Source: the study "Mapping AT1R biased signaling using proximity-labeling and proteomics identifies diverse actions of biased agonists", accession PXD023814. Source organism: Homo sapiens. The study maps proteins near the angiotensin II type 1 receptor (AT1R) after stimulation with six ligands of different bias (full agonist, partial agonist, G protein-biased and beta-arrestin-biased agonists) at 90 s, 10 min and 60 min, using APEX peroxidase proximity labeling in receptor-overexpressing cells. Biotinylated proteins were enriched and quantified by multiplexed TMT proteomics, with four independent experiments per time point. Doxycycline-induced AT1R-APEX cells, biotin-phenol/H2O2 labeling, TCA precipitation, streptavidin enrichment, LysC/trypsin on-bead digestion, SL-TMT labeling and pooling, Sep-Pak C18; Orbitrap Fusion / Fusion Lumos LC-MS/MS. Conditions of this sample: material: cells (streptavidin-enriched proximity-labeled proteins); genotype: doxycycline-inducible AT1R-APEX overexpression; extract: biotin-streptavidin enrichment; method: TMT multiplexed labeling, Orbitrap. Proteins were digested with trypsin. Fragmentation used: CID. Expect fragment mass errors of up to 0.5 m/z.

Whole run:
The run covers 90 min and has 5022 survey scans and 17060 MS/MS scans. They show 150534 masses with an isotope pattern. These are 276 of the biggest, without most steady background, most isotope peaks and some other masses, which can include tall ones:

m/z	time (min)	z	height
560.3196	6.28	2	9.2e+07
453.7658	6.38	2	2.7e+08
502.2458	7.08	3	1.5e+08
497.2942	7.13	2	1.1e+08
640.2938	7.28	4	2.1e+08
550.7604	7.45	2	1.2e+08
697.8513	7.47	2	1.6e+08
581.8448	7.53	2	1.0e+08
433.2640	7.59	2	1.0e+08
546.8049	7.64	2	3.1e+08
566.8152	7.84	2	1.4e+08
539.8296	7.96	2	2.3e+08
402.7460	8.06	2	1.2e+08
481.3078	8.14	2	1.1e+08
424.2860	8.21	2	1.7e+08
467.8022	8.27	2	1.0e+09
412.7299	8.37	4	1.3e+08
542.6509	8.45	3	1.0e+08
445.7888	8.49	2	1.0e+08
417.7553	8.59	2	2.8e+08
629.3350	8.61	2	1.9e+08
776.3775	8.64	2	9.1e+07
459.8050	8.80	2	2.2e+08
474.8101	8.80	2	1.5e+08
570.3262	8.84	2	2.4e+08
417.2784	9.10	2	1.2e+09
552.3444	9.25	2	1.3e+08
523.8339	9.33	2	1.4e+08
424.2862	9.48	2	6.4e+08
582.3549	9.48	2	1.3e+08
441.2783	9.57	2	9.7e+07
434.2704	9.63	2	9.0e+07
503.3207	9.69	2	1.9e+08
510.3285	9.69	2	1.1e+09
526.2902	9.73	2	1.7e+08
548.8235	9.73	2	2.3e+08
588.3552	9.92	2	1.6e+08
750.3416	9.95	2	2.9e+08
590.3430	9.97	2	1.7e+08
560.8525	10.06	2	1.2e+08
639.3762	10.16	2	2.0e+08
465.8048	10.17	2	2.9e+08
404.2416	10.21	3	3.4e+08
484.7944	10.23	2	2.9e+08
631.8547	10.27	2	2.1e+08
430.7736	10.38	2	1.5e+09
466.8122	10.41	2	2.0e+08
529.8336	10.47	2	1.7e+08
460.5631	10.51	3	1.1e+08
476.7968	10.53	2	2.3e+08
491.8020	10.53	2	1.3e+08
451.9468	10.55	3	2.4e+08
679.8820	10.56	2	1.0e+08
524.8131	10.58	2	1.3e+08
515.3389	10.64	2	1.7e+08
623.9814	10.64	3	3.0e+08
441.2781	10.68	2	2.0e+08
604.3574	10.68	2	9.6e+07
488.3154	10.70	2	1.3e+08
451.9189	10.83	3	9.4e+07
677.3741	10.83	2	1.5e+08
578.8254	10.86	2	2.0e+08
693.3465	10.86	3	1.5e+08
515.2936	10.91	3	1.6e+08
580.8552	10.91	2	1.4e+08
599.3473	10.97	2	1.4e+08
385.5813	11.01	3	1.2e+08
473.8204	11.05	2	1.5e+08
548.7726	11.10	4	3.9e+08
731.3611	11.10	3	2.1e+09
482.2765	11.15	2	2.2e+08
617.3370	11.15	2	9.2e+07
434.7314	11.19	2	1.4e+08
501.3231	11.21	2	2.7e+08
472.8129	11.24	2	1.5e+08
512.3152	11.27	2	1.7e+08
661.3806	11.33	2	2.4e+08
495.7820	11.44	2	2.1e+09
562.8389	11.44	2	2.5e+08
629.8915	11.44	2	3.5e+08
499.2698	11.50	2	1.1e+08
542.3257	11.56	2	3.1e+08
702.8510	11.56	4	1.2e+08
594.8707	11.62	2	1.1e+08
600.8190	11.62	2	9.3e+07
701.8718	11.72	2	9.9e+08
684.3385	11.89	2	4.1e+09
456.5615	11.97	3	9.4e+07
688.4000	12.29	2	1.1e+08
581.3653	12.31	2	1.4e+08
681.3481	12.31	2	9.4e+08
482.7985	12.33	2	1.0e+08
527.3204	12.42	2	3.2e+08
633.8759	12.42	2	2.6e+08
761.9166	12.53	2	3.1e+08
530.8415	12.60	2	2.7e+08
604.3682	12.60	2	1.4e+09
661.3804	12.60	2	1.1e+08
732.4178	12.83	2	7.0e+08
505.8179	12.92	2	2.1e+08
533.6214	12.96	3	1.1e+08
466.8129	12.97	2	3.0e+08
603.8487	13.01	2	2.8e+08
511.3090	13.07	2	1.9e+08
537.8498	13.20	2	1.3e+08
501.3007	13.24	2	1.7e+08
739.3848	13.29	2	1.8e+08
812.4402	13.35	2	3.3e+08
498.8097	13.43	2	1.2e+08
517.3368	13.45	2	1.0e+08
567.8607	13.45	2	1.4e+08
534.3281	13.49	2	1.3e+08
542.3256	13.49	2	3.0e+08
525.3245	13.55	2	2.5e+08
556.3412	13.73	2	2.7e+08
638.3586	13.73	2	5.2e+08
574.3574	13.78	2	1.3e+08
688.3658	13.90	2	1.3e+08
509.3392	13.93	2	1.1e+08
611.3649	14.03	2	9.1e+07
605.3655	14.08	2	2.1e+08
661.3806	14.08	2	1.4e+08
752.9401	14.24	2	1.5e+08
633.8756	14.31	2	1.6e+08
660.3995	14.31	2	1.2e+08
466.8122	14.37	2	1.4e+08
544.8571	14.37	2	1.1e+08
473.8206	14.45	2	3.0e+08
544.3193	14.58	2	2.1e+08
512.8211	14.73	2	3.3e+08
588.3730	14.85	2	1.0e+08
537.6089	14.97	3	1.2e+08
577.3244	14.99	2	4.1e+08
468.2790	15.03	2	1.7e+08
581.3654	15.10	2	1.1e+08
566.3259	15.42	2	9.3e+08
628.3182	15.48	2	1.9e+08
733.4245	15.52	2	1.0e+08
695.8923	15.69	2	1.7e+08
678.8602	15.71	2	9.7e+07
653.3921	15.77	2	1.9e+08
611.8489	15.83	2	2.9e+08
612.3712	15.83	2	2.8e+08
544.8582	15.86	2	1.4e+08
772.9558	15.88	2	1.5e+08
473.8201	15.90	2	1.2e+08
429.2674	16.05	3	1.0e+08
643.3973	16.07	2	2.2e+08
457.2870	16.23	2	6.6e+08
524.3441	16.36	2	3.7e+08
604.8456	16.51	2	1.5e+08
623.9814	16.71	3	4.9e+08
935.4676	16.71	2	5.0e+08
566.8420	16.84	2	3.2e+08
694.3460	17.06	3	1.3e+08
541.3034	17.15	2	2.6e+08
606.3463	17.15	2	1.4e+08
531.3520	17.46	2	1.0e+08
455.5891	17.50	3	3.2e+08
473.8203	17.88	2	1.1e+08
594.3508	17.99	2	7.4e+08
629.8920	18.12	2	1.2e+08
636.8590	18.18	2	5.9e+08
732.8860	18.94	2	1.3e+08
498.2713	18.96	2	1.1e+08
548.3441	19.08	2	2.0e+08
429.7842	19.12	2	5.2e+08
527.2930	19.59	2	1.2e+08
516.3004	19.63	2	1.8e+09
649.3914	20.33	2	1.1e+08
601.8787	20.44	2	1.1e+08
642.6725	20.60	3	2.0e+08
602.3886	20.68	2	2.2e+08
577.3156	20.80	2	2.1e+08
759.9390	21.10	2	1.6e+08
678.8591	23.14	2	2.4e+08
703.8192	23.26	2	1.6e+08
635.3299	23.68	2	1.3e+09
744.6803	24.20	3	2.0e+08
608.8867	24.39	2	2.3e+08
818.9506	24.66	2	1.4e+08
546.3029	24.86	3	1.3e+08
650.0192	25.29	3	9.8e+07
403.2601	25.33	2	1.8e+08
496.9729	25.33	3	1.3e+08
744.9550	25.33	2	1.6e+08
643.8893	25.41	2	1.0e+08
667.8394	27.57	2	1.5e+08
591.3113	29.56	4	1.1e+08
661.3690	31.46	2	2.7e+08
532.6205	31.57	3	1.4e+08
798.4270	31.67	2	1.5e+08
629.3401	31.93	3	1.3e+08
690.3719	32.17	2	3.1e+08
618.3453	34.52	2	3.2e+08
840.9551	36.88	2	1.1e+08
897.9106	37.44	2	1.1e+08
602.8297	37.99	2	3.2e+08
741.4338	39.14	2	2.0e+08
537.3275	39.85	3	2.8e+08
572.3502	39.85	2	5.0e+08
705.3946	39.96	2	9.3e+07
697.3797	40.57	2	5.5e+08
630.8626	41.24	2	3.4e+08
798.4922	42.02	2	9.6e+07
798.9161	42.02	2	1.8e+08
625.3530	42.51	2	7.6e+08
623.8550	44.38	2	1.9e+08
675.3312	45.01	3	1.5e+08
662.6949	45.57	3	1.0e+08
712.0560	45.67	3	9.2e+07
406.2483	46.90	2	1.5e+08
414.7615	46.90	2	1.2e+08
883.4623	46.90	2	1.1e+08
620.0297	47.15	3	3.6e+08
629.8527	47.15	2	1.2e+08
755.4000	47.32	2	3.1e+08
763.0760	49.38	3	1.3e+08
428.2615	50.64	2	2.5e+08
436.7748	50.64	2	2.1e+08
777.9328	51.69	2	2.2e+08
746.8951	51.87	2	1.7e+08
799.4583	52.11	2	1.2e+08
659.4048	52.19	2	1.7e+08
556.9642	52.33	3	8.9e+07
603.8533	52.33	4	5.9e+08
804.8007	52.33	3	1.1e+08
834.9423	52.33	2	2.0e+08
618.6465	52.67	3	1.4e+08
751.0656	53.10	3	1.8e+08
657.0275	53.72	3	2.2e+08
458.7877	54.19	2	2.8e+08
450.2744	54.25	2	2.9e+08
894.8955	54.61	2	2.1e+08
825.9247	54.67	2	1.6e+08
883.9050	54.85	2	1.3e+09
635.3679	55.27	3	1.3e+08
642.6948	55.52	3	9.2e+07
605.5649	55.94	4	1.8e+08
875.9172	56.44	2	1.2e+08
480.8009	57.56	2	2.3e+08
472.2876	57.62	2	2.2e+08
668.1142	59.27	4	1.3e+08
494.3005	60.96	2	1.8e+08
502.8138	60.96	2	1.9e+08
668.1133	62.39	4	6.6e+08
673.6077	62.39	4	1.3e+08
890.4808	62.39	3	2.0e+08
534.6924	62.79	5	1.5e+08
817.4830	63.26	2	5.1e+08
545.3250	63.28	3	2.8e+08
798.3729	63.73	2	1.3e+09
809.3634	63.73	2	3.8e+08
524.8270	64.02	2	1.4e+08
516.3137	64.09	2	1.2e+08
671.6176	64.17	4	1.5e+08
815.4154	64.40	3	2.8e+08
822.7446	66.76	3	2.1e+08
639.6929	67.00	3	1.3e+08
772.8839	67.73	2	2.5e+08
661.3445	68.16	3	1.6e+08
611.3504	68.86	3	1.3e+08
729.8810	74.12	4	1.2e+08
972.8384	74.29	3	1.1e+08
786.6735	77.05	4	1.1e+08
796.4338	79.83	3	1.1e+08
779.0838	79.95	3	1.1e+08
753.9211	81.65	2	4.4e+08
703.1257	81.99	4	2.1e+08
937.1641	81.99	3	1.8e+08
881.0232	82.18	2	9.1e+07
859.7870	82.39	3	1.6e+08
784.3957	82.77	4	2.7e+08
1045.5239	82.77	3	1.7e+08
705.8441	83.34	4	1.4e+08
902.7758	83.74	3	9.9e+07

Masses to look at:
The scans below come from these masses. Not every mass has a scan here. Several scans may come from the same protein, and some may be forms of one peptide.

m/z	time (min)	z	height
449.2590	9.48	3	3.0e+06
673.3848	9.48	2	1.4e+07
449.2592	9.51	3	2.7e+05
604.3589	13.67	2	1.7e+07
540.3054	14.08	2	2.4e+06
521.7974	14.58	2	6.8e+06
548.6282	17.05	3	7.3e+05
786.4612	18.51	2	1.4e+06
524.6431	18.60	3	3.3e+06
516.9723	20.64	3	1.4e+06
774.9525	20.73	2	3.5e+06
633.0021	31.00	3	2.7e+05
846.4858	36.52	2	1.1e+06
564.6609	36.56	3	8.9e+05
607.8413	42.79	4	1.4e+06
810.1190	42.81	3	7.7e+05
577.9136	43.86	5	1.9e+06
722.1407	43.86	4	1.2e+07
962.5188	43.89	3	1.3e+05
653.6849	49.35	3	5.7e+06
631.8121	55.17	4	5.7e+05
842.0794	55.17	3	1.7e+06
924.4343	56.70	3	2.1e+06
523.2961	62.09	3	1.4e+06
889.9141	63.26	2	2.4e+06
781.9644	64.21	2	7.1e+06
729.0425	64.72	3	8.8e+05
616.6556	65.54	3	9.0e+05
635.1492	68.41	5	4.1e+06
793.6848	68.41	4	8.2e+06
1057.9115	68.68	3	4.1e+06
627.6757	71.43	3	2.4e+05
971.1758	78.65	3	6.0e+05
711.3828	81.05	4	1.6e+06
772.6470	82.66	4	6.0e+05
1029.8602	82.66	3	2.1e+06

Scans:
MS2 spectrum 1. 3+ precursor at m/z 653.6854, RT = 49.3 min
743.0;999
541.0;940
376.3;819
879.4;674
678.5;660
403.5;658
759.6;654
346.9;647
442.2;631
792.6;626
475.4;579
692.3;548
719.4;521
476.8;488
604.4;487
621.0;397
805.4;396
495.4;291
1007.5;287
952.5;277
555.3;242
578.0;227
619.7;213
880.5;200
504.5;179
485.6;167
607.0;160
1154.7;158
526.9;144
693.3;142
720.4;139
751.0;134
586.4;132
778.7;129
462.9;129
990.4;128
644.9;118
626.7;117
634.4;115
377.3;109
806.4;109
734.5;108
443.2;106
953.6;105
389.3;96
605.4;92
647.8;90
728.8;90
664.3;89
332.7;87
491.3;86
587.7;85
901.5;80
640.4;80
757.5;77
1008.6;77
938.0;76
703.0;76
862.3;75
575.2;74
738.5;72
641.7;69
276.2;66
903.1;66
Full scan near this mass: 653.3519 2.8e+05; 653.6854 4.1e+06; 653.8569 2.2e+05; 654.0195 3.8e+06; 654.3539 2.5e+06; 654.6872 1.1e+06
Rank 1: [+229.1629]-PDLHLFQC[+57.0215]DEVK[+229.1629]
Certainty: 0.99
Protein: Epidermal growth factor receptor kinase substrate 8 (EPS8, Q12929)
Assigned peaks: 346.9 -> b(4)^2, 376.3 -> y(1), 377.3 -> y(1) isotope, 403.5 -> b(5)^2, 442.2 -> b(2), 443.2 -> b(2) isotope, 475.4 -> y(2), 476.8 -> b(6)^2, 495.4 -> y(6)-H2O^2, 504.5 -> y(6)^2, 541.0 -> b(7)^2, 555.3 -> b(3), 578.0 -> y(7)^2, 586.4 -> y(3)-H2O, 604.4 -> y(3), 605.4 -> y(3) isotope, 621.0 -> b(8)^2, 634.4 -> y(8)^2, 647.8 -> prec-H2O^3, 678.5 -> b(9)^2, 692.3 -> b(4), 693.3 -> b(4) isotope, 703.0 -> y(9)^2, 719.4 -> y(4), 720.4 -> y(4) isotope, 743.0 -> b(10)^2, 759.6 -> y(10)^2, 792.6 -> b(11)^2, 805.4 -> b(5), 806.4 -> b(5) isotope, 862.3 -> y(5)-NH3, 879.4 -> y(5), 880.5 -> y(5) isotope, 952.5 -> b(6), 953.6 -> b(6) isotope, 1007.5 -> y(6), 1008.6 -> y(6) isotope, 1154.7 -> y(7)

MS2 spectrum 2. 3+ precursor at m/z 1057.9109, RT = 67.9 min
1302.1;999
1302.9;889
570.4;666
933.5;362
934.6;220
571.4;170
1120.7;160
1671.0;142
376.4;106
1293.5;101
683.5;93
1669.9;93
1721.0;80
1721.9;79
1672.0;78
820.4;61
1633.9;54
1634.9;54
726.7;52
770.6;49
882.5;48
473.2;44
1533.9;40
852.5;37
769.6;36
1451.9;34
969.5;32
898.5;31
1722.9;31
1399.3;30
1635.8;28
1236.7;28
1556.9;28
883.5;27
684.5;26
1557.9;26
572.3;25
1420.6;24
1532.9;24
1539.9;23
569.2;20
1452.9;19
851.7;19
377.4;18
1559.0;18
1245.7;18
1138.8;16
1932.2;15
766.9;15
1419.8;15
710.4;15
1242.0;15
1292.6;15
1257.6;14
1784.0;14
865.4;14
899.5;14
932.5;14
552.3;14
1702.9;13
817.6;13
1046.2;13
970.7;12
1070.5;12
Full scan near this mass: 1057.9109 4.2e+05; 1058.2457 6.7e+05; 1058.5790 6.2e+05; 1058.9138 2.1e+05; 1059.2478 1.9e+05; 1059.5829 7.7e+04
Rank 1: [+229.1629]-ATSTTELPPEYLTSPLSQQSQLPPK[+229.1629]
Certainty: 0.99
Protein: Hepatocyte growth factor-regulated tyrosine kinase substrate (HGS, O14964)
Assigned peaks: 376.4 -> y(1), 377.4 -> y(1) isotope, 473.2 -> y(2), 570.4 -> y(3), 571.4 -> y(3) isotope, 683.5 -> y(4), 684.5 -> y(4) isotope, 726.7 -> y(11)^2, 898.5 -> y(6), 899.5 -> y(6) isotope, 933.5 -> b(7), 934.6 -> b(7) isotope, 1302.1 -> b(22)^2, 1419.8 -> b(11), 1451.9 -> y(11), 1452.9 -> y(11) isotope, 1532.9 -> b(12), 1633.9 -> b(13), 1634.9 -> b(13) isotope, 1721.0 -> b(14), 1721.9 -> b(14) isotope

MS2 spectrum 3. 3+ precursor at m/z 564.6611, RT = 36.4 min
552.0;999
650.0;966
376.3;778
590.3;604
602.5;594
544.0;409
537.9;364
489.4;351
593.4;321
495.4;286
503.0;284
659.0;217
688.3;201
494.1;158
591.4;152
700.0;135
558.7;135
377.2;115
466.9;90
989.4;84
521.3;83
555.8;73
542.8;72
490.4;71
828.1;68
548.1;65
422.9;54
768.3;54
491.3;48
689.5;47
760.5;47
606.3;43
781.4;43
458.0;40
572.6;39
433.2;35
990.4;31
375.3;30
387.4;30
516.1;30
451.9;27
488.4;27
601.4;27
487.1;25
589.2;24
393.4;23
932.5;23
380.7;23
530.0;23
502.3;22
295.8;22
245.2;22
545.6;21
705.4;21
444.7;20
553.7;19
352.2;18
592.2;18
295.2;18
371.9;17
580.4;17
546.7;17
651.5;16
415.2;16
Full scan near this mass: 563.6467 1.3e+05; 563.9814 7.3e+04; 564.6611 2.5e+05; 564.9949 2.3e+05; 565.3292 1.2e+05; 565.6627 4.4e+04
Rank 1: [+229.1629]-VTEEPM[+15.9949]GITLK[+229.1629]
Certainty: 0.99
Protein: 55 kDa erythrocyte membrane protein (MPP1, Q00013)
Assigned peaks: 245.2 -> y(2)^2, 376.3 -> y(1), 377.2 -> y(1) isotope, 380.7 -> y(5)^2, 466.9 -> b(6)^2, 489.4 -> y(2), 490.4 -> y(2) isotope, 495.4 -> b(7)^2, 503.0 -> y(7)^2, 552.0 -> b(8)^2, 590.3 -> y(3), 591.4 -> y(3) isotope, 593.4 -> b(9)-H2O^2, 602.5 -> b(9)^2, 650.0 -> b(10)-H2O^2, 659.0 -> b(10)^2, 688.3 -> b(4), 760.5 -> y(5), 932.5 -> b(6), 989.4 -> b(7), 990.4 -> b(7) isotope

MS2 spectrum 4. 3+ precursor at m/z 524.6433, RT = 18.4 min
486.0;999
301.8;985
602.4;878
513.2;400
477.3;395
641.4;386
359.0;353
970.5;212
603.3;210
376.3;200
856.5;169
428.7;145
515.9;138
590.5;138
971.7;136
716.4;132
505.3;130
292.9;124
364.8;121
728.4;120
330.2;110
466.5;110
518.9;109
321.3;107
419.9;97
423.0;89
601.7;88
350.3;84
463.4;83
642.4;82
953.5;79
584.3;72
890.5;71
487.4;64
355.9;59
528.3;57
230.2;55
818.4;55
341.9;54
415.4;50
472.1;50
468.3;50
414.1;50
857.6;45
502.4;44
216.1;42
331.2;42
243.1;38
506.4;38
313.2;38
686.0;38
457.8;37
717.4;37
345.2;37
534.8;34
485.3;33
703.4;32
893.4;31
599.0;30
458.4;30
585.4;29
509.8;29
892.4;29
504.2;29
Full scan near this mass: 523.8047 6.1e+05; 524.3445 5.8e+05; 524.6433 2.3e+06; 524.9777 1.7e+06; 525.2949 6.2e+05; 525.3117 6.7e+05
Rank 1: [+229.1629]-NALLSQNPEK[+229.1629]
Certainty: 0.99
Protein: 55 kDa erythrocyte membrane protein (MPP1, Q00013)
Assigned peaks: 301.8 -> y(3)^2, 321.3 -> b(4)^2, 359.0 -> y(4)^2, 364.8 -> b(5)^2, 376.3 -> y(1), 415.4 -> b(2), 419.9 -> b(6)-H2O^2, 423.0 -> y(5)^2, 428.7 -> b(6)^2, 466.5 -> y(6)^2, 486.0 -> b(7)^2, 505.3 -> y(2), 506.4 -> y(2) isotope, 518.9 -> prec-H2O^3, 528.3 -> b(3), 584.3 -> y(3)-H2O, 585.4 -> y(3)-H2O isotope, 602.4 -> y(3), 603.3 -> y(3) isotope, 641.4 -> b(4), 642.4 -> b(4) isotope, 716.4 -> y(4), 717.4 -> y(4) isotope, 728.4 -> b(5), 856.5 -> b(6), 857.6 -> b(6) isotope, 953.5 -> b(7)-NH3, 970.5 -> b(7)

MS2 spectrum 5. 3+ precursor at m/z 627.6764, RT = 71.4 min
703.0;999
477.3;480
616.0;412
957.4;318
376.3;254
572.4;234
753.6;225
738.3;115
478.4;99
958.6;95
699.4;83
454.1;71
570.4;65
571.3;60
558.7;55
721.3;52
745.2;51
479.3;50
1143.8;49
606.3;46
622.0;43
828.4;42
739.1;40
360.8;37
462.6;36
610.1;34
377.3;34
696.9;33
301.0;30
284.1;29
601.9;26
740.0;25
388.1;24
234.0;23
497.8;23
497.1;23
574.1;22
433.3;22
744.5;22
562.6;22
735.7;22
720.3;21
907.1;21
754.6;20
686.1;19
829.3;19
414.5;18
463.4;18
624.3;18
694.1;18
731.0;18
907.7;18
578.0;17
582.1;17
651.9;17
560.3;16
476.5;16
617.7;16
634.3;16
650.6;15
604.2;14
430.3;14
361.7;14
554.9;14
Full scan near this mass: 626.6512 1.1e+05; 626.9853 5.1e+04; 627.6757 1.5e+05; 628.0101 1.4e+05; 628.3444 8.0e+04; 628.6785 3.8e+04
Rank 1: [+229.1629]-NLLEEEWNFTK[+229.1629]
Certainty: 0.99
Protein: Mitogen-activated protein kinase kinase kinase 4 (MAP3K4, Q9Y6R4)
Assigned peaks: 376.3 -> y(1), 377.3 -> y(1) isotope, 462.6 -> y(5)^2, 477.3 -> y(2), 478.4 -> y(2) isotope, 570.4 -> b(3), 572.4 -> b(7)^2, 606.3 -> y(3)-H2O, 699.4 -> b(4), 703.0 -> b(9)^2, 720.3 -> y(4)-H2O, 721.3 -> y(4)-NH3, 738.3 -> y(4), 739.1 -> y(4) isotope, 744.5 -> b(10)-H2O^2, 753.6 -> b(10)^2, 828.4 -> b(5), 829.3 -> b(5) isotope, 957.4 -> b(6), 958.6 -> b(6) isotope, 1143.8 -> b(7)

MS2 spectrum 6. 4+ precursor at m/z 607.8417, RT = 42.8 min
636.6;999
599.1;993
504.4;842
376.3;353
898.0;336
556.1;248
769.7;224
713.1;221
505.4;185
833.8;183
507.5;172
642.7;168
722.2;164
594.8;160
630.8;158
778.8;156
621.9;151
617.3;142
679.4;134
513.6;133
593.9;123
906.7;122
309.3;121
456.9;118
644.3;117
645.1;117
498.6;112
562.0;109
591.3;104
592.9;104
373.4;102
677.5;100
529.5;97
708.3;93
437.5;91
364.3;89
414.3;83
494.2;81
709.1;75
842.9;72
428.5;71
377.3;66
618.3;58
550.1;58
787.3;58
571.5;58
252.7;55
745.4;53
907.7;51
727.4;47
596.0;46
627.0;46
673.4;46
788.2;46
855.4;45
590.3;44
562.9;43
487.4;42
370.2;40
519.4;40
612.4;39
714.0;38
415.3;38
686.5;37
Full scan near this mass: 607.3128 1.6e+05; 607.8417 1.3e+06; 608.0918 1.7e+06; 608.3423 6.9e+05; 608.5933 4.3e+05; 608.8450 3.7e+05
Rank 1: [+229.1629]-IAPTDQGTQTEALQQLQK[+229.1629]
Certainty: 0.99
Protein: 55 kDa erythrocyte membrane protein (MPP1, Q00013)
Assigned peaks: 252.7 -> y(2)^2, 309.3 -> y(3)^2, 373.4 -> y(4)^2, 376.3 -> y(1), 377.3 -> y(1) isotope, 414.3 -> b(2), 437.5 -> y(5)^2, 487.4 -> y(2)-NH3, 504.4 -> y(2), 505.4 -> y(2) isotope, 529.5 -> y(7)^2, 571.5 -> b(9)^2, 593.9 -> y(8)^2, 612.4 -> b(4), 617.3 -> y(3), 618.3 -> y(3) isotope, 621.9 -> b(10)^2, 644.3 -> y(9)^2, 677.5 -> b(11)-H2O^2, 686.5 -> b(11)^2, 713.1 -> b(12)-H2O^2, 722.2 -> b(12)^2, 727.4 -> b(5), 745.4 -> y(4), 769.7 -> b(13)-H2O^2, 855.4 -> b(6), 906.7 -> b(15)^2

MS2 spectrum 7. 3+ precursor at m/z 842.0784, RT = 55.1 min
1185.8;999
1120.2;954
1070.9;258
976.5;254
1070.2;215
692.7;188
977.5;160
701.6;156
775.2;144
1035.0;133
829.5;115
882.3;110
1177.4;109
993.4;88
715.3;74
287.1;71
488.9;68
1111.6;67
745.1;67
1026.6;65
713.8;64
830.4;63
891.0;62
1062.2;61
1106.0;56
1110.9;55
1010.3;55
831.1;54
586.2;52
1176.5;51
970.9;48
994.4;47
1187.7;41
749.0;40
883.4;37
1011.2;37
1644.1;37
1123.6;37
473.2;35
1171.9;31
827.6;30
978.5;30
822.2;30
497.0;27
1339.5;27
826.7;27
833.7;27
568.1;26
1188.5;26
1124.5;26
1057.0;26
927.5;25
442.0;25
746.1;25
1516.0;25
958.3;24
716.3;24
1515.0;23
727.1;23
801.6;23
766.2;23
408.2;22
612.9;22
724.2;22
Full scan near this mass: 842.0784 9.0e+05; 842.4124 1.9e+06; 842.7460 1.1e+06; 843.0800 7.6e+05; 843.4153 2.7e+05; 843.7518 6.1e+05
Rank 1: [+229.1629]-NELENFPLNTIQHC[+57.0215]QAVMH
Certainty: 0.99
Protein: Epidermal growth factor receptor kinase substrate 8 (EPS8, Q12929)
Assigned peaks: 287.1 -> y(2), 473.2 -> b(2), 586.2 -> b(3), 612.9 -> y(10)^2, 692.7 -> b(10)-H2O^2 or b(10)-NH3^2, 701.6 -> b(10)^2, 715.3 -> b(4), 716.3 -> b(4) isotope, 749.0 -> b(11)-H2O^2, 775.2 -> y(13)^2, 829.5 -> b(5), 830.4 -> b(5) isotope, 882.3 -> y(7), 883.4 -> y(7) isotope, 976.5 -> b(6), 977.5 -> b(6) isotope, 993.4 -> y(8)-NH3, 994.4 -> y(8)-NH3 isotope, 1010.3 -> y(8), 1011.2 -> y(8) isotope, 1026.6 -> y(17)^2, 1035.0 -> b(15)^2, 1070.2 -> b(16)^2, 1123.6 -> y(9), 1124.5 -> y(9) isotope

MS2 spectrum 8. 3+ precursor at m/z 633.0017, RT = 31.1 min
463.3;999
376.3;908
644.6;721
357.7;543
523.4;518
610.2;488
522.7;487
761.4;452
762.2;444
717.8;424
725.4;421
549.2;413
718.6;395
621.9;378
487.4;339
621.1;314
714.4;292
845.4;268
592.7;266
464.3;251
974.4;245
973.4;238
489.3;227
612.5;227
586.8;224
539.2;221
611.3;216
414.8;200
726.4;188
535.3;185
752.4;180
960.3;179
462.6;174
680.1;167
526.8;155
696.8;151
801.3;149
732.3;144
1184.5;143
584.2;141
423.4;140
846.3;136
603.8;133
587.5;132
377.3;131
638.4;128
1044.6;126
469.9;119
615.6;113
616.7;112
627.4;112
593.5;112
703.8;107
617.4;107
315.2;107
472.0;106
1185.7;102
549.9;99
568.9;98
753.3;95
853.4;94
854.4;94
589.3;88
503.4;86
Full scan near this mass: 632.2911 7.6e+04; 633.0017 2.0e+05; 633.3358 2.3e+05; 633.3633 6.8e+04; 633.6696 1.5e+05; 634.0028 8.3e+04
Rank 1: [+229.1629]-MQDQLQAQDFSK[+229.1629]
Certainty: 0.99
Protein: EH domain-containing protein 3 (EHD3, Q9NZN3)
Assigned peaks: 376.3 -> y(1), 377.3 -> y(1) isotope, 462.6 -> y(6)^2, 463.3 -> y(2), 464.3 -> y(2) isotope, 487.4 -> b(6)^2, 489.3 -> b(2), 522.7 -> b(7)^2, 526.8 -> y(7)^2, 586.8 -> b(8)^2, 610.2 -> y(3), 611.3 -> y(3) isotope, 644.6 -> b(9)^2, 714.4 -> b(4)-H2O, 717.8 -> b(10)^2, 725.4 -> y(4), 726.4 -> y(4) isotope, 732.3 -> b(4), 761.4 -> b(11)^2, 845.4 -> b(5), 846.3 -> b(5) isotope, 853.4 -> y(5), 973.4 -> b(6), 1044.6 -> b(7)

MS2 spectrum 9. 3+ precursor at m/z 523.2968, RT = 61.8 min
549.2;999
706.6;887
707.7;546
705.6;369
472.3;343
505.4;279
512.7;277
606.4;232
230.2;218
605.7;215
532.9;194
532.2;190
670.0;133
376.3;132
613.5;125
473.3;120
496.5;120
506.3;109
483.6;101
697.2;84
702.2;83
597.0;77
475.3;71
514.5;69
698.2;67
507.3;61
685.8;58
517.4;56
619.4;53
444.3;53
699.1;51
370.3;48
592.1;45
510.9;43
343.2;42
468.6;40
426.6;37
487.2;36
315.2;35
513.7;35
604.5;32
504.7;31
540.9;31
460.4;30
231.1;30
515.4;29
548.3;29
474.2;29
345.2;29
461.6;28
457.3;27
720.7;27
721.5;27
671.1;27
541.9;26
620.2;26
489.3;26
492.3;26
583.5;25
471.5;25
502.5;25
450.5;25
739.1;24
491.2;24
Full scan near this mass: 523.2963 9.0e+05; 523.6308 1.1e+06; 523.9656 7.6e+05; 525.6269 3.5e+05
Rank 1: [+229.1629]-IEFPLPDEK[+229.1629] with a sodium ion in place of a proton (+21.982 Da); the site is not settled
Certainty: 0.90
Protein: 26S proteasome regulatory subunit 4 (PSMC1, P62191)
Assigned peaks: 343.2 -> b(1), 376.3 -> y(1), 444.3 -> a(2), 472.3 -> b(2), 473.3 -> b(2) isotope, 505.4 -> y(2), 506.3 -> y(2) isotope, 532.2 -> b(7)^2, 549.2 -> y(7)^2, 613.5 -> y(8)^2, 619.4 -> b(3), 620.2 -> b(3) isotope

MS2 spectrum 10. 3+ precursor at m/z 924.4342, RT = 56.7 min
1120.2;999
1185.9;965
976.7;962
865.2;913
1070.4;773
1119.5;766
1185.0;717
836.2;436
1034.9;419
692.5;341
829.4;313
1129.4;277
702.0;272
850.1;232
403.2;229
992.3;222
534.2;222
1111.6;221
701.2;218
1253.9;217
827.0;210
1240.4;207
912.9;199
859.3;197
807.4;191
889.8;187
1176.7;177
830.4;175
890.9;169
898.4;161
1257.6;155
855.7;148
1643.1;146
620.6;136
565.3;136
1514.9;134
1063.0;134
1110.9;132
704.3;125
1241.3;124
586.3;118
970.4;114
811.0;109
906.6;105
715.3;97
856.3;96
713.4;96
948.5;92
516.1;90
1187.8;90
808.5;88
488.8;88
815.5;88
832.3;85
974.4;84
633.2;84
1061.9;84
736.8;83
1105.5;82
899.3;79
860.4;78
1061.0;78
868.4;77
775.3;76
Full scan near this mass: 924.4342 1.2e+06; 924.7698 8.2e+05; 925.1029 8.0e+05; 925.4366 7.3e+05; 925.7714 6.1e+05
Compared with scan 7, this peptide measures about 247.07 Da heavier. Recurring here: scan 7's b(3), b(4), b(5), b(6), b(15)^2 and b(16)^2. Moved by the same mass, divided by the ion's charge: scan 7's y(2) to 534.2 (y(4) here), y(7) to 1129.4 (y(9) here), y(8) to 1257.6 (y(10) here), y(10)^2 to 736.8 (y(12)^2 here), y(13)^2 to 898.4 (y(15)^2 here).
Rank 1: [+229.1629]-NELENFPLNTIQHC[+57.0215]QAVMHSC[+57.0215]
Certainty: 0.99
Protein: Epidermal growth factor receptor kinase substrate 8 (EPS8, Q12929)
Assigned peaks: 403.2 -> y(3), 516.1 -> y(4)-H2O, 534.2 -> y(4), 565.3 -> y(9)^2, 586.3 -> b(3), 633.2 -> y(5), 692.5 -> b(10)-H2O^2, 704.3 -> y(6), 715.3 -> b(4), 736.8 -> y(12)^2, 829.4 -> b(5), 830.4 -> b(5) isotope, 832.3 -> y(7), 836.2 -> b(19)^3, 850.1 -> y(14)^2, 865.2 -> b(20)^3, 898.4 -> y(15)^2, 948.5 -> a(6), 970.4 -> b(14)^2, 974.4 -> y(8)-H2O, 976.7 -> b(6), 992.3 -> y(8), 1034.9 -> b(15)^2, 1061.0 -> b(16)-H2O^2, 1070.4 -> b(16)^2, 1119.5 -> b(17)^2, 1129.4 -> y(9), 1185.0 -> b(18)^2, 1253.9 -> b(19)^2, 1257.6 -> y(10), 1514.9 -> b(11)

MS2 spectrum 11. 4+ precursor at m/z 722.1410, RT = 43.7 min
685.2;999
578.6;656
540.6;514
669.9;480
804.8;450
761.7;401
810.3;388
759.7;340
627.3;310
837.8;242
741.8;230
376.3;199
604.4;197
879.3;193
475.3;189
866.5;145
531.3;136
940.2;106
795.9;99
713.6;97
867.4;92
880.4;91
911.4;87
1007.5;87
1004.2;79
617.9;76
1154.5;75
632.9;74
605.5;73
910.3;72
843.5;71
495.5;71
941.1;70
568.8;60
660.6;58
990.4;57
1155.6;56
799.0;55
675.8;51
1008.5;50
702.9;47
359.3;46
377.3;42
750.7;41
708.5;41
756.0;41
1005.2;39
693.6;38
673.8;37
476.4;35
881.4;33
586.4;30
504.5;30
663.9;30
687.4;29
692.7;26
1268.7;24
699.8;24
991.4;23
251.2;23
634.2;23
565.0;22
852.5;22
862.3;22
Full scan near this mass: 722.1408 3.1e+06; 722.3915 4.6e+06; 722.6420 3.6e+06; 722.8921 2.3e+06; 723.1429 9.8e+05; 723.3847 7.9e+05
Against scan 1, this peptide measures about 926.50 Da heavier. Recurring here: scan 1's y(1), y(2), y(3), y(5), y(6), y(7), y(9)^2 and y(10)^2. Shifted by that mass, divided by the ion's charge: scan 1's b(4)^2 to 810.3 (b(10)^2 here), b(5)^2 to 866.5 (b(11)^2 here), b(6)^2 to 940.2 (b(12)^2 here), b(7)^2 to 1004.2 (b(13)^2 here).
Rank 1: [+229.1629]-EPTQNK[+229.1629]PDLHLFQC[+57.0215]DEVK[+229.1629]
Certainty: 0.99
Protein: Epidermal growth factor receptor kinase substrate 8 (EPS8, Q12929)
Assigned peaks: 376.3 -> y(1), 377.3 -> y(1) isotope, 475.3 -> y(2), 476.4 -> y(2) isotope, 540.6 -> b(10)^3, 586.4 -> y(3)-H2O, 604.4 -> y(3), 605.5 -> y(3) isotope, 627.3 -> b(7)^2 or b(12)^3, 669.9 -> b(13)^3, 685.2 -> b(8)^2 or b(4), 702.9 -> y(9)^2, 741.8 -> b(9)^2, 759.7 -> y(10)^2, 761.7 -> b(15)^3, 804.8 -> b(16)^3 or y(16)-H2O^3, 810.3 -> b(10)^2, 866.5 -> b(11)^2, 879.3 -> y(5), 880.4 -> y(5) isotope, 940.2 -> b(12)^2, 990.4 -> y(6)-NH3, 991.4 -> y(6)-NH3 isotope, 1004.2 -> b(13)^2, 1007.5 -> y(6), 1008.5 -> y(6) isotope, 1154.5 -> y(7), 1155.6 -> y(7) isotope

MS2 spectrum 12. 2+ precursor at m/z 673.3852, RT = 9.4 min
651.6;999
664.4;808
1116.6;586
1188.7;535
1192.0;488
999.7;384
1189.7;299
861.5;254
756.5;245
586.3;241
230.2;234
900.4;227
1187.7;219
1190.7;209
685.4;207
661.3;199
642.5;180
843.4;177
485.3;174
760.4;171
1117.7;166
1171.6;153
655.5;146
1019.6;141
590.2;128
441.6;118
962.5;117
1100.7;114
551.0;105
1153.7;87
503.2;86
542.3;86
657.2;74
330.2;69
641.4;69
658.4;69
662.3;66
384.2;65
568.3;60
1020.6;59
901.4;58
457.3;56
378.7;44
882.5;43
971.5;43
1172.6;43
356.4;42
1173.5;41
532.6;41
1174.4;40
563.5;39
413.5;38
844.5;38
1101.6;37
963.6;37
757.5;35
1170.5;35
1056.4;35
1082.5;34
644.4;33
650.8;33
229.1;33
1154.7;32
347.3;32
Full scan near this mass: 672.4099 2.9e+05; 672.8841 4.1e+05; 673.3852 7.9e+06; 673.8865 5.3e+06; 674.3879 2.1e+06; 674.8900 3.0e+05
Rank 1: [+229.1629]-PGTTVASGVTAR
Certainty: 0.99
Protein: TBC1 domain family member 10B (TBC1D10B, Q4KMP7)
Assigned peaks: 229.1 -> y(2)-NH3, 330.2 -> y(3)-NH3, 384.2 -> b(2), 457.3 -> a(3), 485.3 -> b(3), 503.2 -> y(5), 568.3 -> b(4)-H2O, 586.3 -> b(4), 590.2 -> y(6), 661.3 -> y(7), 662.3 -> y(7) isotope, 664.4 -> prec-H2O^2, 685.4 -> b(5), 756.5 -> b(6), 757.5 -> b(6) isotope, 760.4 -> y(8), 843.4 -> b(7), 861.5 -> y(9), 882.5 -> b(8)-H2O, 900.4 -> b(8), 901.4 -> b(8) isotope, 962.5 -> y(10), 963.6 -> y(10) isotope, 971.5 -> a(9), 999.7 -> b(9), 1019.6 -> y(11), 1020.6 -> y(11) isotope, 1082.5 -> b(10)-H2O, 1100.7 -> b(10), 1101.6 -> b(10) isotope, 1153.7 -> b(11)-H2O, 1154.7 -> b(11)-H2O isotope, 1171.6 -> b(11), 1172.6 -> b(11) isotope

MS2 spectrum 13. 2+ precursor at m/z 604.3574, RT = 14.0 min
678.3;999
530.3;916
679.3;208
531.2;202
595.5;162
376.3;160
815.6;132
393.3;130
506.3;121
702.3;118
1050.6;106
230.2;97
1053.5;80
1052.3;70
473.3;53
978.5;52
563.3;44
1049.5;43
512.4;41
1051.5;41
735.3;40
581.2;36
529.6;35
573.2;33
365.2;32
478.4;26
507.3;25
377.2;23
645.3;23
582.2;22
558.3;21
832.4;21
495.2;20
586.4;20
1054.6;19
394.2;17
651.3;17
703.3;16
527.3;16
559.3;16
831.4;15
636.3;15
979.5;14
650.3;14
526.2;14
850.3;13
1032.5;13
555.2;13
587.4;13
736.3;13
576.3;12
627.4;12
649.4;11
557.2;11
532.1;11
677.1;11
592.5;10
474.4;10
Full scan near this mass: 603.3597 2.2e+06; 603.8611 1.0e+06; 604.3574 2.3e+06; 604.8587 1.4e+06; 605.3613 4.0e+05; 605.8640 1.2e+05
Rank 1: [+229.1629]-YLGDGPK[+229.1629]
Certainty: 0.99
Protein: 26S proteasome regulatory subunit 4 (PSMC1, P62191)
Assigned peaks: 365.2 -> a(1), 376.3 -> y(1), 377.2 -> y(1) isotope, 393.3 -> b(1), 394.2 -> b(1) isotope, 473.3 -> y(2), 474.4 -> y(2) isotope, 478.4 -> a(2), 506.3 -> b(2), 507.3 -> b(2) isotope, 512.4 -> y(3)-H2O, 530.3 -> y(3), 531.2 -> y(3) isotope, 563.3 -> b(3), 595.5 -> prec-H2O^2, 645.3 -> y(4), 678.3 -> b(4), 679.3 -> b(4) isotope, 702.3 -> y(5), 703.3 -> y(5) isotope, 735.3 -> b(5), 736.3 -> b(5) isotope, 815.6 -> y(6), 832.4 -> b(6)

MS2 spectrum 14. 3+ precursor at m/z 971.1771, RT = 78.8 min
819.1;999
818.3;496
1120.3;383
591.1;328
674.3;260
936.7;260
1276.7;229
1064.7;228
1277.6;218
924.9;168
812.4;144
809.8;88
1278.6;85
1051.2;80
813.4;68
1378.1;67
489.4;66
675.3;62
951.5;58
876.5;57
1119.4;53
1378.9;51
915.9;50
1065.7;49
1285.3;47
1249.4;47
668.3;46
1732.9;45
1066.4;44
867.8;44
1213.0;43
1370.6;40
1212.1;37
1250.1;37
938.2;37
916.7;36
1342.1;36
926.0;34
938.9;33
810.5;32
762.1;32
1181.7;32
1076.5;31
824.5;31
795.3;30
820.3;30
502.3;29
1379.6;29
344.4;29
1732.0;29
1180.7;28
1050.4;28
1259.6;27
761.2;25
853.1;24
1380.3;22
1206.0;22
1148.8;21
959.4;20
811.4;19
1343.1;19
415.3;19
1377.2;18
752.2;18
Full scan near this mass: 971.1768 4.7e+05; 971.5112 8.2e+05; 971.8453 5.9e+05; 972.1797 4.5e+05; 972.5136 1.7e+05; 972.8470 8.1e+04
Rank 1: [+229.1629]-NASGDSGFVPN[+0.9840]NILDIVRPPESGLGR
Certainty: 0.75
Alternatives: [+229.1629]-NASGDSGFVPNN[+0.9840]ILDIVRPPESGLGR, 0.10
Too few site-determining ions to place the modification firmly.
Protein: Epidermal growth factor receptor kinase substrate 8 (EPS8, Q12929)
Assigned peaks under the best match: 344.4 -> b(1), 415.3 -> b(2), 489.4 -> y(5), 502.3 -> b(3), 591.1 -> y(11)^2, 674.3 -> b(5), 675.3 -> b(5) isotope, 761.2 -> b(6), 809.8 -> y(15)-H2O^2 or y(15)-NH3^2, 812.4 -> y(8), 813.4 -> y(8) isotope, 818.3 -> b(7) or y(15)^2, 924.9 -> y(17)^2, 951.5 -> y(9)-NH3, 1064.7 -> b(9), 1065.7 -> b(9) isotope, 1180.7 -> y(11), 1206.0 -> y(23)^2, 1212.1 -> b(21)^2, 1249.4 -> y(24)^2, 1259.6 -> b(11)-NH3, 1276.7 -> b(11), 1277.6 -> b(11) isotope, 1732.0 -> b(15), 1732.9 -> y(16)-H2O

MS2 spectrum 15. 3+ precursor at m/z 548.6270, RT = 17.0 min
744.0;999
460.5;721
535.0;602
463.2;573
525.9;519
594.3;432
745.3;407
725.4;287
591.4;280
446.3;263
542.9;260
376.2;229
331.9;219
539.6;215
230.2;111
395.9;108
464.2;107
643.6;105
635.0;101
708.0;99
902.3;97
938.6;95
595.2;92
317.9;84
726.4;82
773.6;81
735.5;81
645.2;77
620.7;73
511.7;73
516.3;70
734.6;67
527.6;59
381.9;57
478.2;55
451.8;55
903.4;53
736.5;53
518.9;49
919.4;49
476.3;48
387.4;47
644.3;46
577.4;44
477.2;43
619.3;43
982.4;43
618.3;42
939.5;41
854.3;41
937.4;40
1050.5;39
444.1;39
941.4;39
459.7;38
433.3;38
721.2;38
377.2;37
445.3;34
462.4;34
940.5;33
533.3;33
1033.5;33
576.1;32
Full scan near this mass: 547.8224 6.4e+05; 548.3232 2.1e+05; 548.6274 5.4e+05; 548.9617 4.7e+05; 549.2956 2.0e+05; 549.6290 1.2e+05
Rank 1: [+229.1629]-RFEQEMMSK[+229.1629]
Certainty: 0.99
Protein: STE20-like serine/threonine-protein kinase (SLK, Q9H2G2)
Assigned peaks: 331.9 -> b(3)^2, 376.2 -> y(1), 377.2 -> y(1) isotope, 395.9 -> b(4)^2, 446.3 -> y(2)-NH3, 460.5 -> b(5)^2, 463.2 -> y(2), 464.2 -> y(2) isotope, 516.3 -> b(2)-NH3, 525.9 -> b(6)^2, 533.3 -> b(2), 542.9 -> prec-H2O^3, 577.4 -> y(3)-NH3, 591.4 -> b(7)^2, 594.3 -> y(3), 595.2 -> y(3) isotope, 635.0 -> b(8)^2, 644.3 -> b(3)-H2O, 725.4 -> y(4), 726.4 -> y(4) isotope, 854.3 -> y(5), 919.4 -> b(5), 982.4 -> y(6), 1050.5 -> b(6)

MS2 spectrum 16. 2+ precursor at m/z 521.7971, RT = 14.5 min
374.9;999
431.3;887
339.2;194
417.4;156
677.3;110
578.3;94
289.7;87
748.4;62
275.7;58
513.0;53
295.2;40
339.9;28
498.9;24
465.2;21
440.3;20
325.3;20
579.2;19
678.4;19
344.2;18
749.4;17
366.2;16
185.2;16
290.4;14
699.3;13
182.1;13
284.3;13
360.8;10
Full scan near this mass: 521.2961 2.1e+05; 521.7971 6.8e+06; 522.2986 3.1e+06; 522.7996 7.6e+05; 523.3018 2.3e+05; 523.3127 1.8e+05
Rank 1: [+229.1629]-NPHVALY
Certainty: 0.99
Protein: Hepatocyte growth factor-regulated tyrosine kinase substrate (HGS, O14964) (or a close relative)
Assigned peaks: 182.1 -> y(1), 295.2 -> y(2), 339.2 -> b(4)^2, 344.2 -> b(1), 366.2 -> y(3), 374.9 -> b(5)^2, 431.3 -> b(6)^2, 465.2 -> y(4), 513.0 -> prec-H2O^2, 578.3 -> b(3), 579.2 -> b(3) isotope, 677.3 -> b(4), 678.4 -> b(4) isotope, 748.4 -> b(5), 749.4 -> b(5) isotope

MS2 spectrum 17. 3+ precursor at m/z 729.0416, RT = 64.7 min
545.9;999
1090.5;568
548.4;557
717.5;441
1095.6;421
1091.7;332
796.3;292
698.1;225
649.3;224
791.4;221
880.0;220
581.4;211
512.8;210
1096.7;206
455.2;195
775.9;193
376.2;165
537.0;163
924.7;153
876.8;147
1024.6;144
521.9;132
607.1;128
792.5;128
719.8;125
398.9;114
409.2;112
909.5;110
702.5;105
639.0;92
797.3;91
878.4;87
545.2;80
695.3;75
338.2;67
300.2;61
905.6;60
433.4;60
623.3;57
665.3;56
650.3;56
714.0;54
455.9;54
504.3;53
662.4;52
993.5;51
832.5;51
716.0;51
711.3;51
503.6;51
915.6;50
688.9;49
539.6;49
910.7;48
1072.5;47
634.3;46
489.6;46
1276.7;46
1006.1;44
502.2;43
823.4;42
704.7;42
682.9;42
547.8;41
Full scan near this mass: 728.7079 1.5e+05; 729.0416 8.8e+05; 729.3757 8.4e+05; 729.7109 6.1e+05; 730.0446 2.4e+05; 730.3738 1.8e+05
Rank 1: [+229.1629]-GQSFFIDAPDSPATLAYR
Certainty: 0.99
Protein: Cytosolic Fe-S cluster assembly factor NUBP1 (NUBP1, P53384)
Assigned peaks: 338.2 -> y(2), 398.9 -> b(5)^2, 409.2 -> y(3), 455.2 -> b(6)^2, 502.2 -> b(3), 504.3 -> y(4)-H2O, 512.8 -> b(7)^2, 545.9 -> y(10)^2, 548.4 -> b(8)^2, 581.4 -> y(11)^2, 623.3 -> y(5), 639.0 -> y(12)^2, 649.3 -> b(4), 650.3 -> b(4) isotope, 688.9 -> b(11)-H2O^2, 695.3 -> y(13)^2, 698.1 -> b(11)^2, 791.4 -> y(7), 792.5 -> y(7) isotope, 796.3 -> b(5), 797.3 -> b(5) isotope, 823.4 -> b(14)-H2O^2, 832.5 -> b(14)^2, 878.4 -> y(8), 880.0 -> b(15)-H2O^2, 909.5 -> b(6), 910.7 -> b(6) isotope, 915.6 -> b(16)-H2O^2, 924.7 -> b(16)^2, 993.5 -> y(9), 1006.1 -> b(17)^2, 1024.6 -> b(7), 1072.5 -> y(10)-H2O, 1090.5 -> y(10), 1095.6 -> b(8), 1096.7 -> b(8) isotope, 1276.7 -> y(12)

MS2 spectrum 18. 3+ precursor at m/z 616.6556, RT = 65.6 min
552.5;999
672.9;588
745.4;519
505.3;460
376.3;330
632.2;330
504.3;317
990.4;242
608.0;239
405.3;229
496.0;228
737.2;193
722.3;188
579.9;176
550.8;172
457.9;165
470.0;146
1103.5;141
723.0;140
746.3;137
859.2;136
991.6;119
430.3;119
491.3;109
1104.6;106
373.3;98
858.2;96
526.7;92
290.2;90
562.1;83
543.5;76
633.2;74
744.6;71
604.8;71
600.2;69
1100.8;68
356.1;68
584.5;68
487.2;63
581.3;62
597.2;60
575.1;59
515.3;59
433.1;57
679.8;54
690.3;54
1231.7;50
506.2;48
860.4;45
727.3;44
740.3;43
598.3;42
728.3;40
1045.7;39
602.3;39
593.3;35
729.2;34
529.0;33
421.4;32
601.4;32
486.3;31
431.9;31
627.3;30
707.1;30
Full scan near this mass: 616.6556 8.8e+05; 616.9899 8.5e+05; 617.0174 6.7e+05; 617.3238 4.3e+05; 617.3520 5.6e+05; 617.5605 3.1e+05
Rank 1: [+229.1629]-VWTQDMILQVDDR
Certainty: 0.99
Protein: Epidermal growth factor receptor kinase substrate 8 (EPS8, Q12929)
Assigned peaks: 290.2 -> y(2), 373.3 -> y(6)^2, 405.3 -> y(3), 496.0 -> b(6)^2, 504.3 -> y(4), 515.3 -> b(2), 552.5 -> b(7)^2, 608.0 -> y(10)-H2O^2, 632.2 -> y(5), 633.2 -> y(5) isotope, 672.9 -> b(9)^2, 722.3 -> b(10)^2, 744.6 -> b(4), 745.4 -> y(6), 746.3 -> y(6) isotope, 859.2 -> b(5), 860.4 -> b(5) isotope, 990.4 -> b(6), 991.6 -> b(6) isotope, 1103.5 -> b(7)

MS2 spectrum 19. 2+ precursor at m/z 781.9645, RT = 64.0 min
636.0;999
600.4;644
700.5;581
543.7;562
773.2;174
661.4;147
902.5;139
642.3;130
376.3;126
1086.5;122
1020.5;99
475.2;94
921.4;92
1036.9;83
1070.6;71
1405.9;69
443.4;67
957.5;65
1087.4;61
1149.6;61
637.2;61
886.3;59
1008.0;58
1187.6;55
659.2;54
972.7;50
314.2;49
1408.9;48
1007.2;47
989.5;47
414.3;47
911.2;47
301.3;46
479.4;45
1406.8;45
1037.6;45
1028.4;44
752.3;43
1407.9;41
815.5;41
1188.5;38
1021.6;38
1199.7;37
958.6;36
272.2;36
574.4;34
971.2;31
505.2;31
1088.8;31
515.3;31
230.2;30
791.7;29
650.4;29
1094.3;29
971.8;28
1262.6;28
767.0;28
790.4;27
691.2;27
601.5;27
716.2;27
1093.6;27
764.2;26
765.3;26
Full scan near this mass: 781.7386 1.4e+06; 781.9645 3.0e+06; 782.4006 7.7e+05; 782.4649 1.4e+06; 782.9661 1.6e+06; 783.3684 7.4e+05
Rank 1: [+229.1629]-ALEVMESVVK[+229.1629]
Certainty: 0.99
Protein: Hepatocyte growth factor-regulated tyrosine kinase substrate (HGS, O14964)
Assigned peaks: 301.3 -> b(1), 376.3 -> y(1), 414.3 -> b(2), 475.2 -> y(2), 515.3 -> a(3), 574.4 -> y(3), 642.3 -> b(4), 661.4 -> y(4), 790.4 -> y(5), 902.5 -> b(6), 921.4 -> y(6), 989.5 -> b(7), 1020.5 -> y(7), 1021.6 -> y(7) isotope, 1070.6 -> b(8)-H2O, 1149.6 -> y(8), 1187.6 -> b(9), 1188.5 -> b(9) isotope, 1262.6 -> y(9)

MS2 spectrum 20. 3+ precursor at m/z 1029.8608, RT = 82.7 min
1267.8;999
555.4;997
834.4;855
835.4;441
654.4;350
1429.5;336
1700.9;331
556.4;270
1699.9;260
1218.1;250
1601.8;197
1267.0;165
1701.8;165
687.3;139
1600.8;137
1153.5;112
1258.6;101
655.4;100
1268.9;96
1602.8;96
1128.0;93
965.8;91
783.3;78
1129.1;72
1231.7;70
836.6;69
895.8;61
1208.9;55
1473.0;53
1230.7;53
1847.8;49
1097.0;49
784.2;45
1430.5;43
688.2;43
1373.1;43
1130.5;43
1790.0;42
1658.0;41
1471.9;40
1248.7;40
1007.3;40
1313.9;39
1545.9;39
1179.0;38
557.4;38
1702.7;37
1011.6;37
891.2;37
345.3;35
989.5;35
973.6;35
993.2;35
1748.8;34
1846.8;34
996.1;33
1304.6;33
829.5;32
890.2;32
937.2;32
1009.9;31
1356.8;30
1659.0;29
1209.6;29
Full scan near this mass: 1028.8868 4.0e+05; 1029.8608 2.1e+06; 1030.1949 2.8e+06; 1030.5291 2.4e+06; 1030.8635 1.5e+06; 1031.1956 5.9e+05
Rank 1: [+229.1629]-ESQIFPPTTGGAELMC[+57.0215]QDLEVPLLGR
Certainty: 0.90
Protein: Cytosolic Fe-S cluster assembly factor NUBP1 (NUBP1, P53384)
Assigned peaks: 555.4 -> y(5), 556.4 -> y(5) isotope, 654.4 -> y(6), 655.4 -> y(6) isotope, 687.3 -> b(4), 688.2 -> b(4) isotope, 829.5 -> b(14)^2, 834.4 -> b(5), 835.4 -> b(5) isotope, 965.8 -> b(16)-H2O^2, 1011.6 -> y(9), 1128.0 -> y(21)^2, 1153.5 -> b(19)^2, 1230.7 -> b(9), 1248.7 -> y(23)-H2O^2, 1267.0 -> b(21)^2

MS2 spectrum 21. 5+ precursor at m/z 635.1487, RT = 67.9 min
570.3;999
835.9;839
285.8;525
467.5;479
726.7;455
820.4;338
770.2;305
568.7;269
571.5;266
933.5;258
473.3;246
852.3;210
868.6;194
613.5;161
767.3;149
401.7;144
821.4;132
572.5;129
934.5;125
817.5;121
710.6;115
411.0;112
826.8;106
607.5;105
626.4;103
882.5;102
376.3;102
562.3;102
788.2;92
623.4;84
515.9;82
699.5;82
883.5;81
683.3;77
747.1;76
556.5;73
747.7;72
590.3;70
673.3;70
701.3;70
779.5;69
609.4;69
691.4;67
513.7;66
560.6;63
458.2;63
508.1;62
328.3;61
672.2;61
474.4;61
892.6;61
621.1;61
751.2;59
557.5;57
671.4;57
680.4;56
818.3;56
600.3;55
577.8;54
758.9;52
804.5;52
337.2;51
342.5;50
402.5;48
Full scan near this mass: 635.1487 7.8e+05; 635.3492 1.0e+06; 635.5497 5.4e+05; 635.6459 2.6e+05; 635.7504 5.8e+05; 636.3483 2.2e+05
Same neutral mass as scan 2, at another charge and at about the same time. The peaks in common include scan 2's b(7), y(1), y(2), y(3), y(4) and y(11)^2.
Rank 1: [+229.1629]-ATSTTELPPEYLTSPLSQQSQLPPK[+229.1629]
Certainty: 0.99
Protein: Hepatocyte growth factor-regulated tyrosine kinase substrate (HGS, O14964)
Assigned peaks: 285.8 -> y(3)^2, 376.3 -> y(1), 467.5 -> b(7)^2, 473.3 -> y(2), 474.4 -> y(2) isotope, 562.3 -> a(4), 570.3 -> y(3), 571.5 -> y(3) isotope, 590.3 -> b(4), 683.3 -> y(4), 691.4 -> b(5), 726.7 -> y(11)^2, 767.3 -> b(12)^2, 770.2 -> y(12)^2, 817.5 -> b(13)^2, 820.4 -> b(6) or y(13)^2, 933.5 -> b(7), 934.5 -> b(7) isotope

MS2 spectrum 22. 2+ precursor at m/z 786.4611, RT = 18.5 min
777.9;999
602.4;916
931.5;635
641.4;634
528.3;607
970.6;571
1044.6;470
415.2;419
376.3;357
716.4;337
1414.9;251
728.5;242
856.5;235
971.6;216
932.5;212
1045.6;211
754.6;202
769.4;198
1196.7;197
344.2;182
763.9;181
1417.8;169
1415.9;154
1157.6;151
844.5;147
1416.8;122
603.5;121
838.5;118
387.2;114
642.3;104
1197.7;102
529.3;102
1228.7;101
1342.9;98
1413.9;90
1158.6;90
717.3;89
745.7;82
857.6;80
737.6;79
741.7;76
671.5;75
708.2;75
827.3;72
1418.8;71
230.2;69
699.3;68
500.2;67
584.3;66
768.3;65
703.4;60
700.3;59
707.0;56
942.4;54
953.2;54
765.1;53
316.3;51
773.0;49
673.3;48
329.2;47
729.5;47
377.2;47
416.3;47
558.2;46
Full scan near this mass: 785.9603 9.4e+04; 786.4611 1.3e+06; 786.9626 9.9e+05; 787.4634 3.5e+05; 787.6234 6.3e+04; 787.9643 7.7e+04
The same neutral mass as scan 4, in a different charge state and at about the same time. Recurring here: scan 4's b(3), b(4), b(5), b(6), b(7), y(1), y(3) and y(4).
Rank 1: [+229.1629]-NALLSQNPEK[+229.1629]
Certainty: 0.99
Protein: 55 kDa erythrocyte membrane protein (MPP1, Q00013)
Assigned peaks: 316.3 -> a(1), 344.2 -> b(1), 376.3 -> y(1), 377.2 -> y(1) isotope, 387.2 -> a(2), 415.2 -> b(2), 416.3 -> b(2) isotope, 500.2 -> a(3), 528.3 -> b(3), 529.3 -> b(3) isotope, 584.3 -> y(3)-H2O, 602.4 -> y(3), 603.5 -> y(3) isotope, 641.4 -> b(4), 642.3 -> b(4) isotope, 699.3 -> y(4)-NH3, 716.4 -> y(4), 717.3 -> y(4) isotope, 728.5 -> b(5), 729.5 -> b(5) isotope, 777.9 -> prec-H2O^2, 838.5 -> b(6)-H2O, 844.5 -> y(5), 856.5 -> b(6), 857.6 -> b(6) isotope, 931.5 -> y(6), 932.5 -> y(6) isotope, 970.6 -> b(7), 971.6 -> b(7) isotope, 1044.6 -> y(7), 1045.6 -> y(7) isotope, 1157.6 -> y(8), 1158.6 -> y(8) isotope, 1196.7 -> b(9), 1197.7 -> b(9) isotope, 1228.7 -> y(9)

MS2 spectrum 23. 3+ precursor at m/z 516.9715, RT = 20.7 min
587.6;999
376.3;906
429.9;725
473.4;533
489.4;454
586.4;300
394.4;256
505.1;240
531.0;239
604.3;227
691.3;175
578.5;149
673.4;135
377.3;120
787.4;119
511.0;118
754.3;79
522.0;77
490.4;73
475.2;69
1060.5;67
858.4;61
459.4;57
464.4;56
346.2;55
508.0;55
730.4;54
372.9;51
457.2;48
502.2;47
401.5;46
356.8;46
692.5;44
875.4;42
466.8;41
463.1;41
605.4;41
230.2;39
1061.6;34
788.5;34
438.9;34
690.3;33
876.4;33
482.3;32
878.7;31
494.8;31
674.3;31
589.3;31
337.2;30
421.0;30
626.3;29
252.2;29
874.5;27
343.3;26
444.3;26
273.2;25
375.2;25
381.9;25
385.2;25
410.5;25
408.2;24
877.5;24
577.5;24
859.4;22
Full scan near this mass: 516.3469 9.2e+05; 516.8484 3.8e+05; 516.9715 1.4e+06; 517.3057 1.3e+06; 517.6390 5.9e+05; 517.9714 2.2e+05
Rank 1: [+229.1629]-SGVISGGASDLK[+229.1629]
Certainty: 0.99
Protein: Structural maintenance of chromosomes protein 1A (SMC1A, Q14683)
Assigned peaks: 376.3 -> y(1), 377.3 -> y(1) isotope, 394.4 -> b(7)^2, 429.9 -> b(8)^2, 438.9 -> y(7)^2, 473.4 -> b(9)^2 or b(3), 482.3 -> y(8)^2, 489.4 -> y(2), 490.4 -> y(2) isotope, 511.0 -> prec-H2O^3, 531.0 -> b(10)^2, 578.5 -> b(11)-H2O^2, 586.4 -> b(4), 587.6 -> b(11)^2, 604.3 -> y(3), 605.4 -> y(3) isotope, 673.4 -> b(5), 691.3 -> y(4), 692.5 -> y(4) isotope, 730.4 -> b(6), 787.4 -> b(7), 788.5 -> b(7) isotope, 858.4 -> b(8), 859.4 -> b(8) isotope, 1060.5 -> b(10), 1061.6 -> b(10) isotope

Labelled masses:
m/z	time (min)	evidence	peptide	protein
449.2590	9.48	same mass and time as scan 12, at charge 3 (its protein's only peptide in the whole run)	[+229.1629]-PGTTVASGVTAR	TBC1D10B (rests on one peptide)
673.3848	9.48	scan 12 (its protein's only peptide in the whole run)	[+229.1629]-PGTTVASGVTAR	TBC1D10B (rests on one peptide)
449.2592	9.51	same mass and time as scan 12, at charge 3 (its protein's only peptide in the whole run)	[+229.1629]-PGTTVASGVTAR	TBC1D10B (rests on one peptide)
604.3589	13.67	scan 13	[+229.1629]-YLGDGPK[+229.1629]	PSMC1
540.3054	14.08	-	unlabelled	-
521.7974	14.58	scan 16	[+229.1629]-NPHVALY	HGS (or a close relative)
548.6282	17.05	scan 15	[+229.1629]-RFEQEMMSK[+229.1629]	SLK
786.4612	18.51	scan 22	[+229.1629]-NALLSQNPEK[+229.1629]	MPP1
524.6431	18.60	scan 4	[+229.1629]-NALLSQNPEK[+229.1629]	MPP1
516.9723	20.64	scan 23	[+229.1629]-SGVISGGASDLK[+229.1629]	SMC1A
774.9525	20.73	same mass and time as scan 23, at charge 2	[+229.1629]-SGVISGGASDLK[+229.1629]	SMC1A
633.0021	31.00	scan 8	[+229.1629]-MQDQLQAQDFSK[+229.1629]	EHD3
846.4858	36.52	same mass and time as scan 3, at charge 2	[+229.1629]-VTEEPM[+15.9949]GITLK[+229.1629]	MPP1
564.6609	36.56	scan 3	[+229.1629]-VTEEPM[+15.9949]GITLK[+229.1629]	MPP1
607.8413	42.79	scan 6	[+229.1629]-IAPTDQGTQTEALQQLQK[+229.1629]	MPP1
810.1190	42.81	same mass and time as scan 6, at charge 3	[+229.1629]-IAPTDQGTQTEALQQLQK[+229.1629]	MPP1
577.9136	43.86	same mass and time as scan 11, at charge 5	[+229.1629]-EPTQNK[+229.1629]PDLHLFQC[+57.0215]DEVK[+229.1629]	EPS8
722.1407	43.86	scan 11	[+229.1629]-EPTQNK[+229.1629]PDLHLFQC[+57.0215]DEVK[+229.1629]	EPS8
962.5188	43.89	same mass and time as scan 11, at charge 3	[+229.1629]-EPTQNK[+229.1629]PDLHLFQC[+57.0215]DEVK[+229.1629]	EPS8
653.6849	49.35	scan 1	[+229.1629]-PDLHLFQC[+57.0215]DEVK[+229.1629]	EPS8
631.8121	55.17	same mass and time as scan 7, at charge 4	[+229.1629]-NELENFPLNTIQHC[+57.0215]QAVMH	EPS8
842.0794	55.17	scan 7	[+229.1629]-NELENFPLNTIQHC[+57.0215]QAVMH	EPS8
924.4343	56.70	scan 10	[+229.1629]-NELENFPLNTIQHC[+57.0215]QAVMHSC[+57.0215]	EPS8
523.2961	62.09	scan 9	[+229.1629]-IEFPLPDEK[+229.1629] with a sodium ion in place of a proton (+21.982 Da) (unlocalised)	PSMC1
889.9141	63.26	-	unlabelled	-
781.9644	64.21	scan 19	[+229.1629]-ALEVMESVVK[+229.1629]	HGS
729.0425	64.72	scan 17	[+229.1629]-GQSFFIDAPDSPATLAYR	NUBP1
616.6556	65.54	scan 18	[+229.1629]-VWTQDMILQVDDR	EPS8
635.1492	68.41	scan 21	[+229.1629]-ATSTTELPPEYLTSPLSQQSQLPPK[+229.1629]	HGS
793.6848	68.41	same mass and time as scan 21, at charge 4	[+229.1629]-ATSTTELPPEYLTSPLSQQSQLPPK[+229.1629]	HGS
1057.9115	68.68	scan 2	[+229.1629]-ATSTTELPPEYLTSPLSQQSQLPPK[+229.1629]	HGS
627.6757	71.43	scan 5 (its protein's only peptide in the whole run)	[+229.1629]-NLLEEEWNFTK[+229.1629]	MAP3K4 (rests on one peptide)
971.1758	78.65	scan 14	[+229.1629]-NASGDSGFVPN[+0.9840]NILDIVRPPESGLGR (site uncertain)	EPS8
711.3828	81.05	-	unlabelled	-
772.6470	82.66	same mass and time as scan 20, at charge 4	[+229.1629]-ESQIFPPTTGGAELMC[+57.0215]QDLEVPLLGR	NUBP1
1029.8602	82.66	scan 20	[+229.1629]-ESQIFPPTTGGAELMC[+57.0215]QDLEVPLLGR	NUBP1

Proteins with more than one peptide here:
- Scans 1, 7, 10, 11, 14 and 18: 6 peptides of Epidermal growth factor receptor kinase substrate 8 (EPS8, Q12929). These scans cover residues 100-112, 123-143, 155-172 and 572-597 of its 822 residues.
- Scans 2, 16, 19 and 21: 3 peptides of Hepatocyte growth factor-regulated tyrosine kinase substrate (HGS, O14964). These scans cover residues 57-73 and 227-251 of its 777 residues. 1 of the peptides could also come from a close relative.
- Scans 3, 4, 6 and 22: 3 peptides of 55 kDa erythrocyte membrane protein (MPP1, Q00013). These scans cover residues 77-87, 300-309 and 400-417 of its 466 residues.
- Scans 9 and 13: 2 peptides of 26S proteasome regulatory subunit 4 (PSMC1, P62191). These scans cover residues 259-265 and 351-359 of its 440 residues.
- Scans 17 and 20: 2 peptides of Cytosolic Fe-S cluster assembly factor NUBP1 (NUBP1, P53384). These scans cover residues 241-266 and 280-297 of its 320 residues.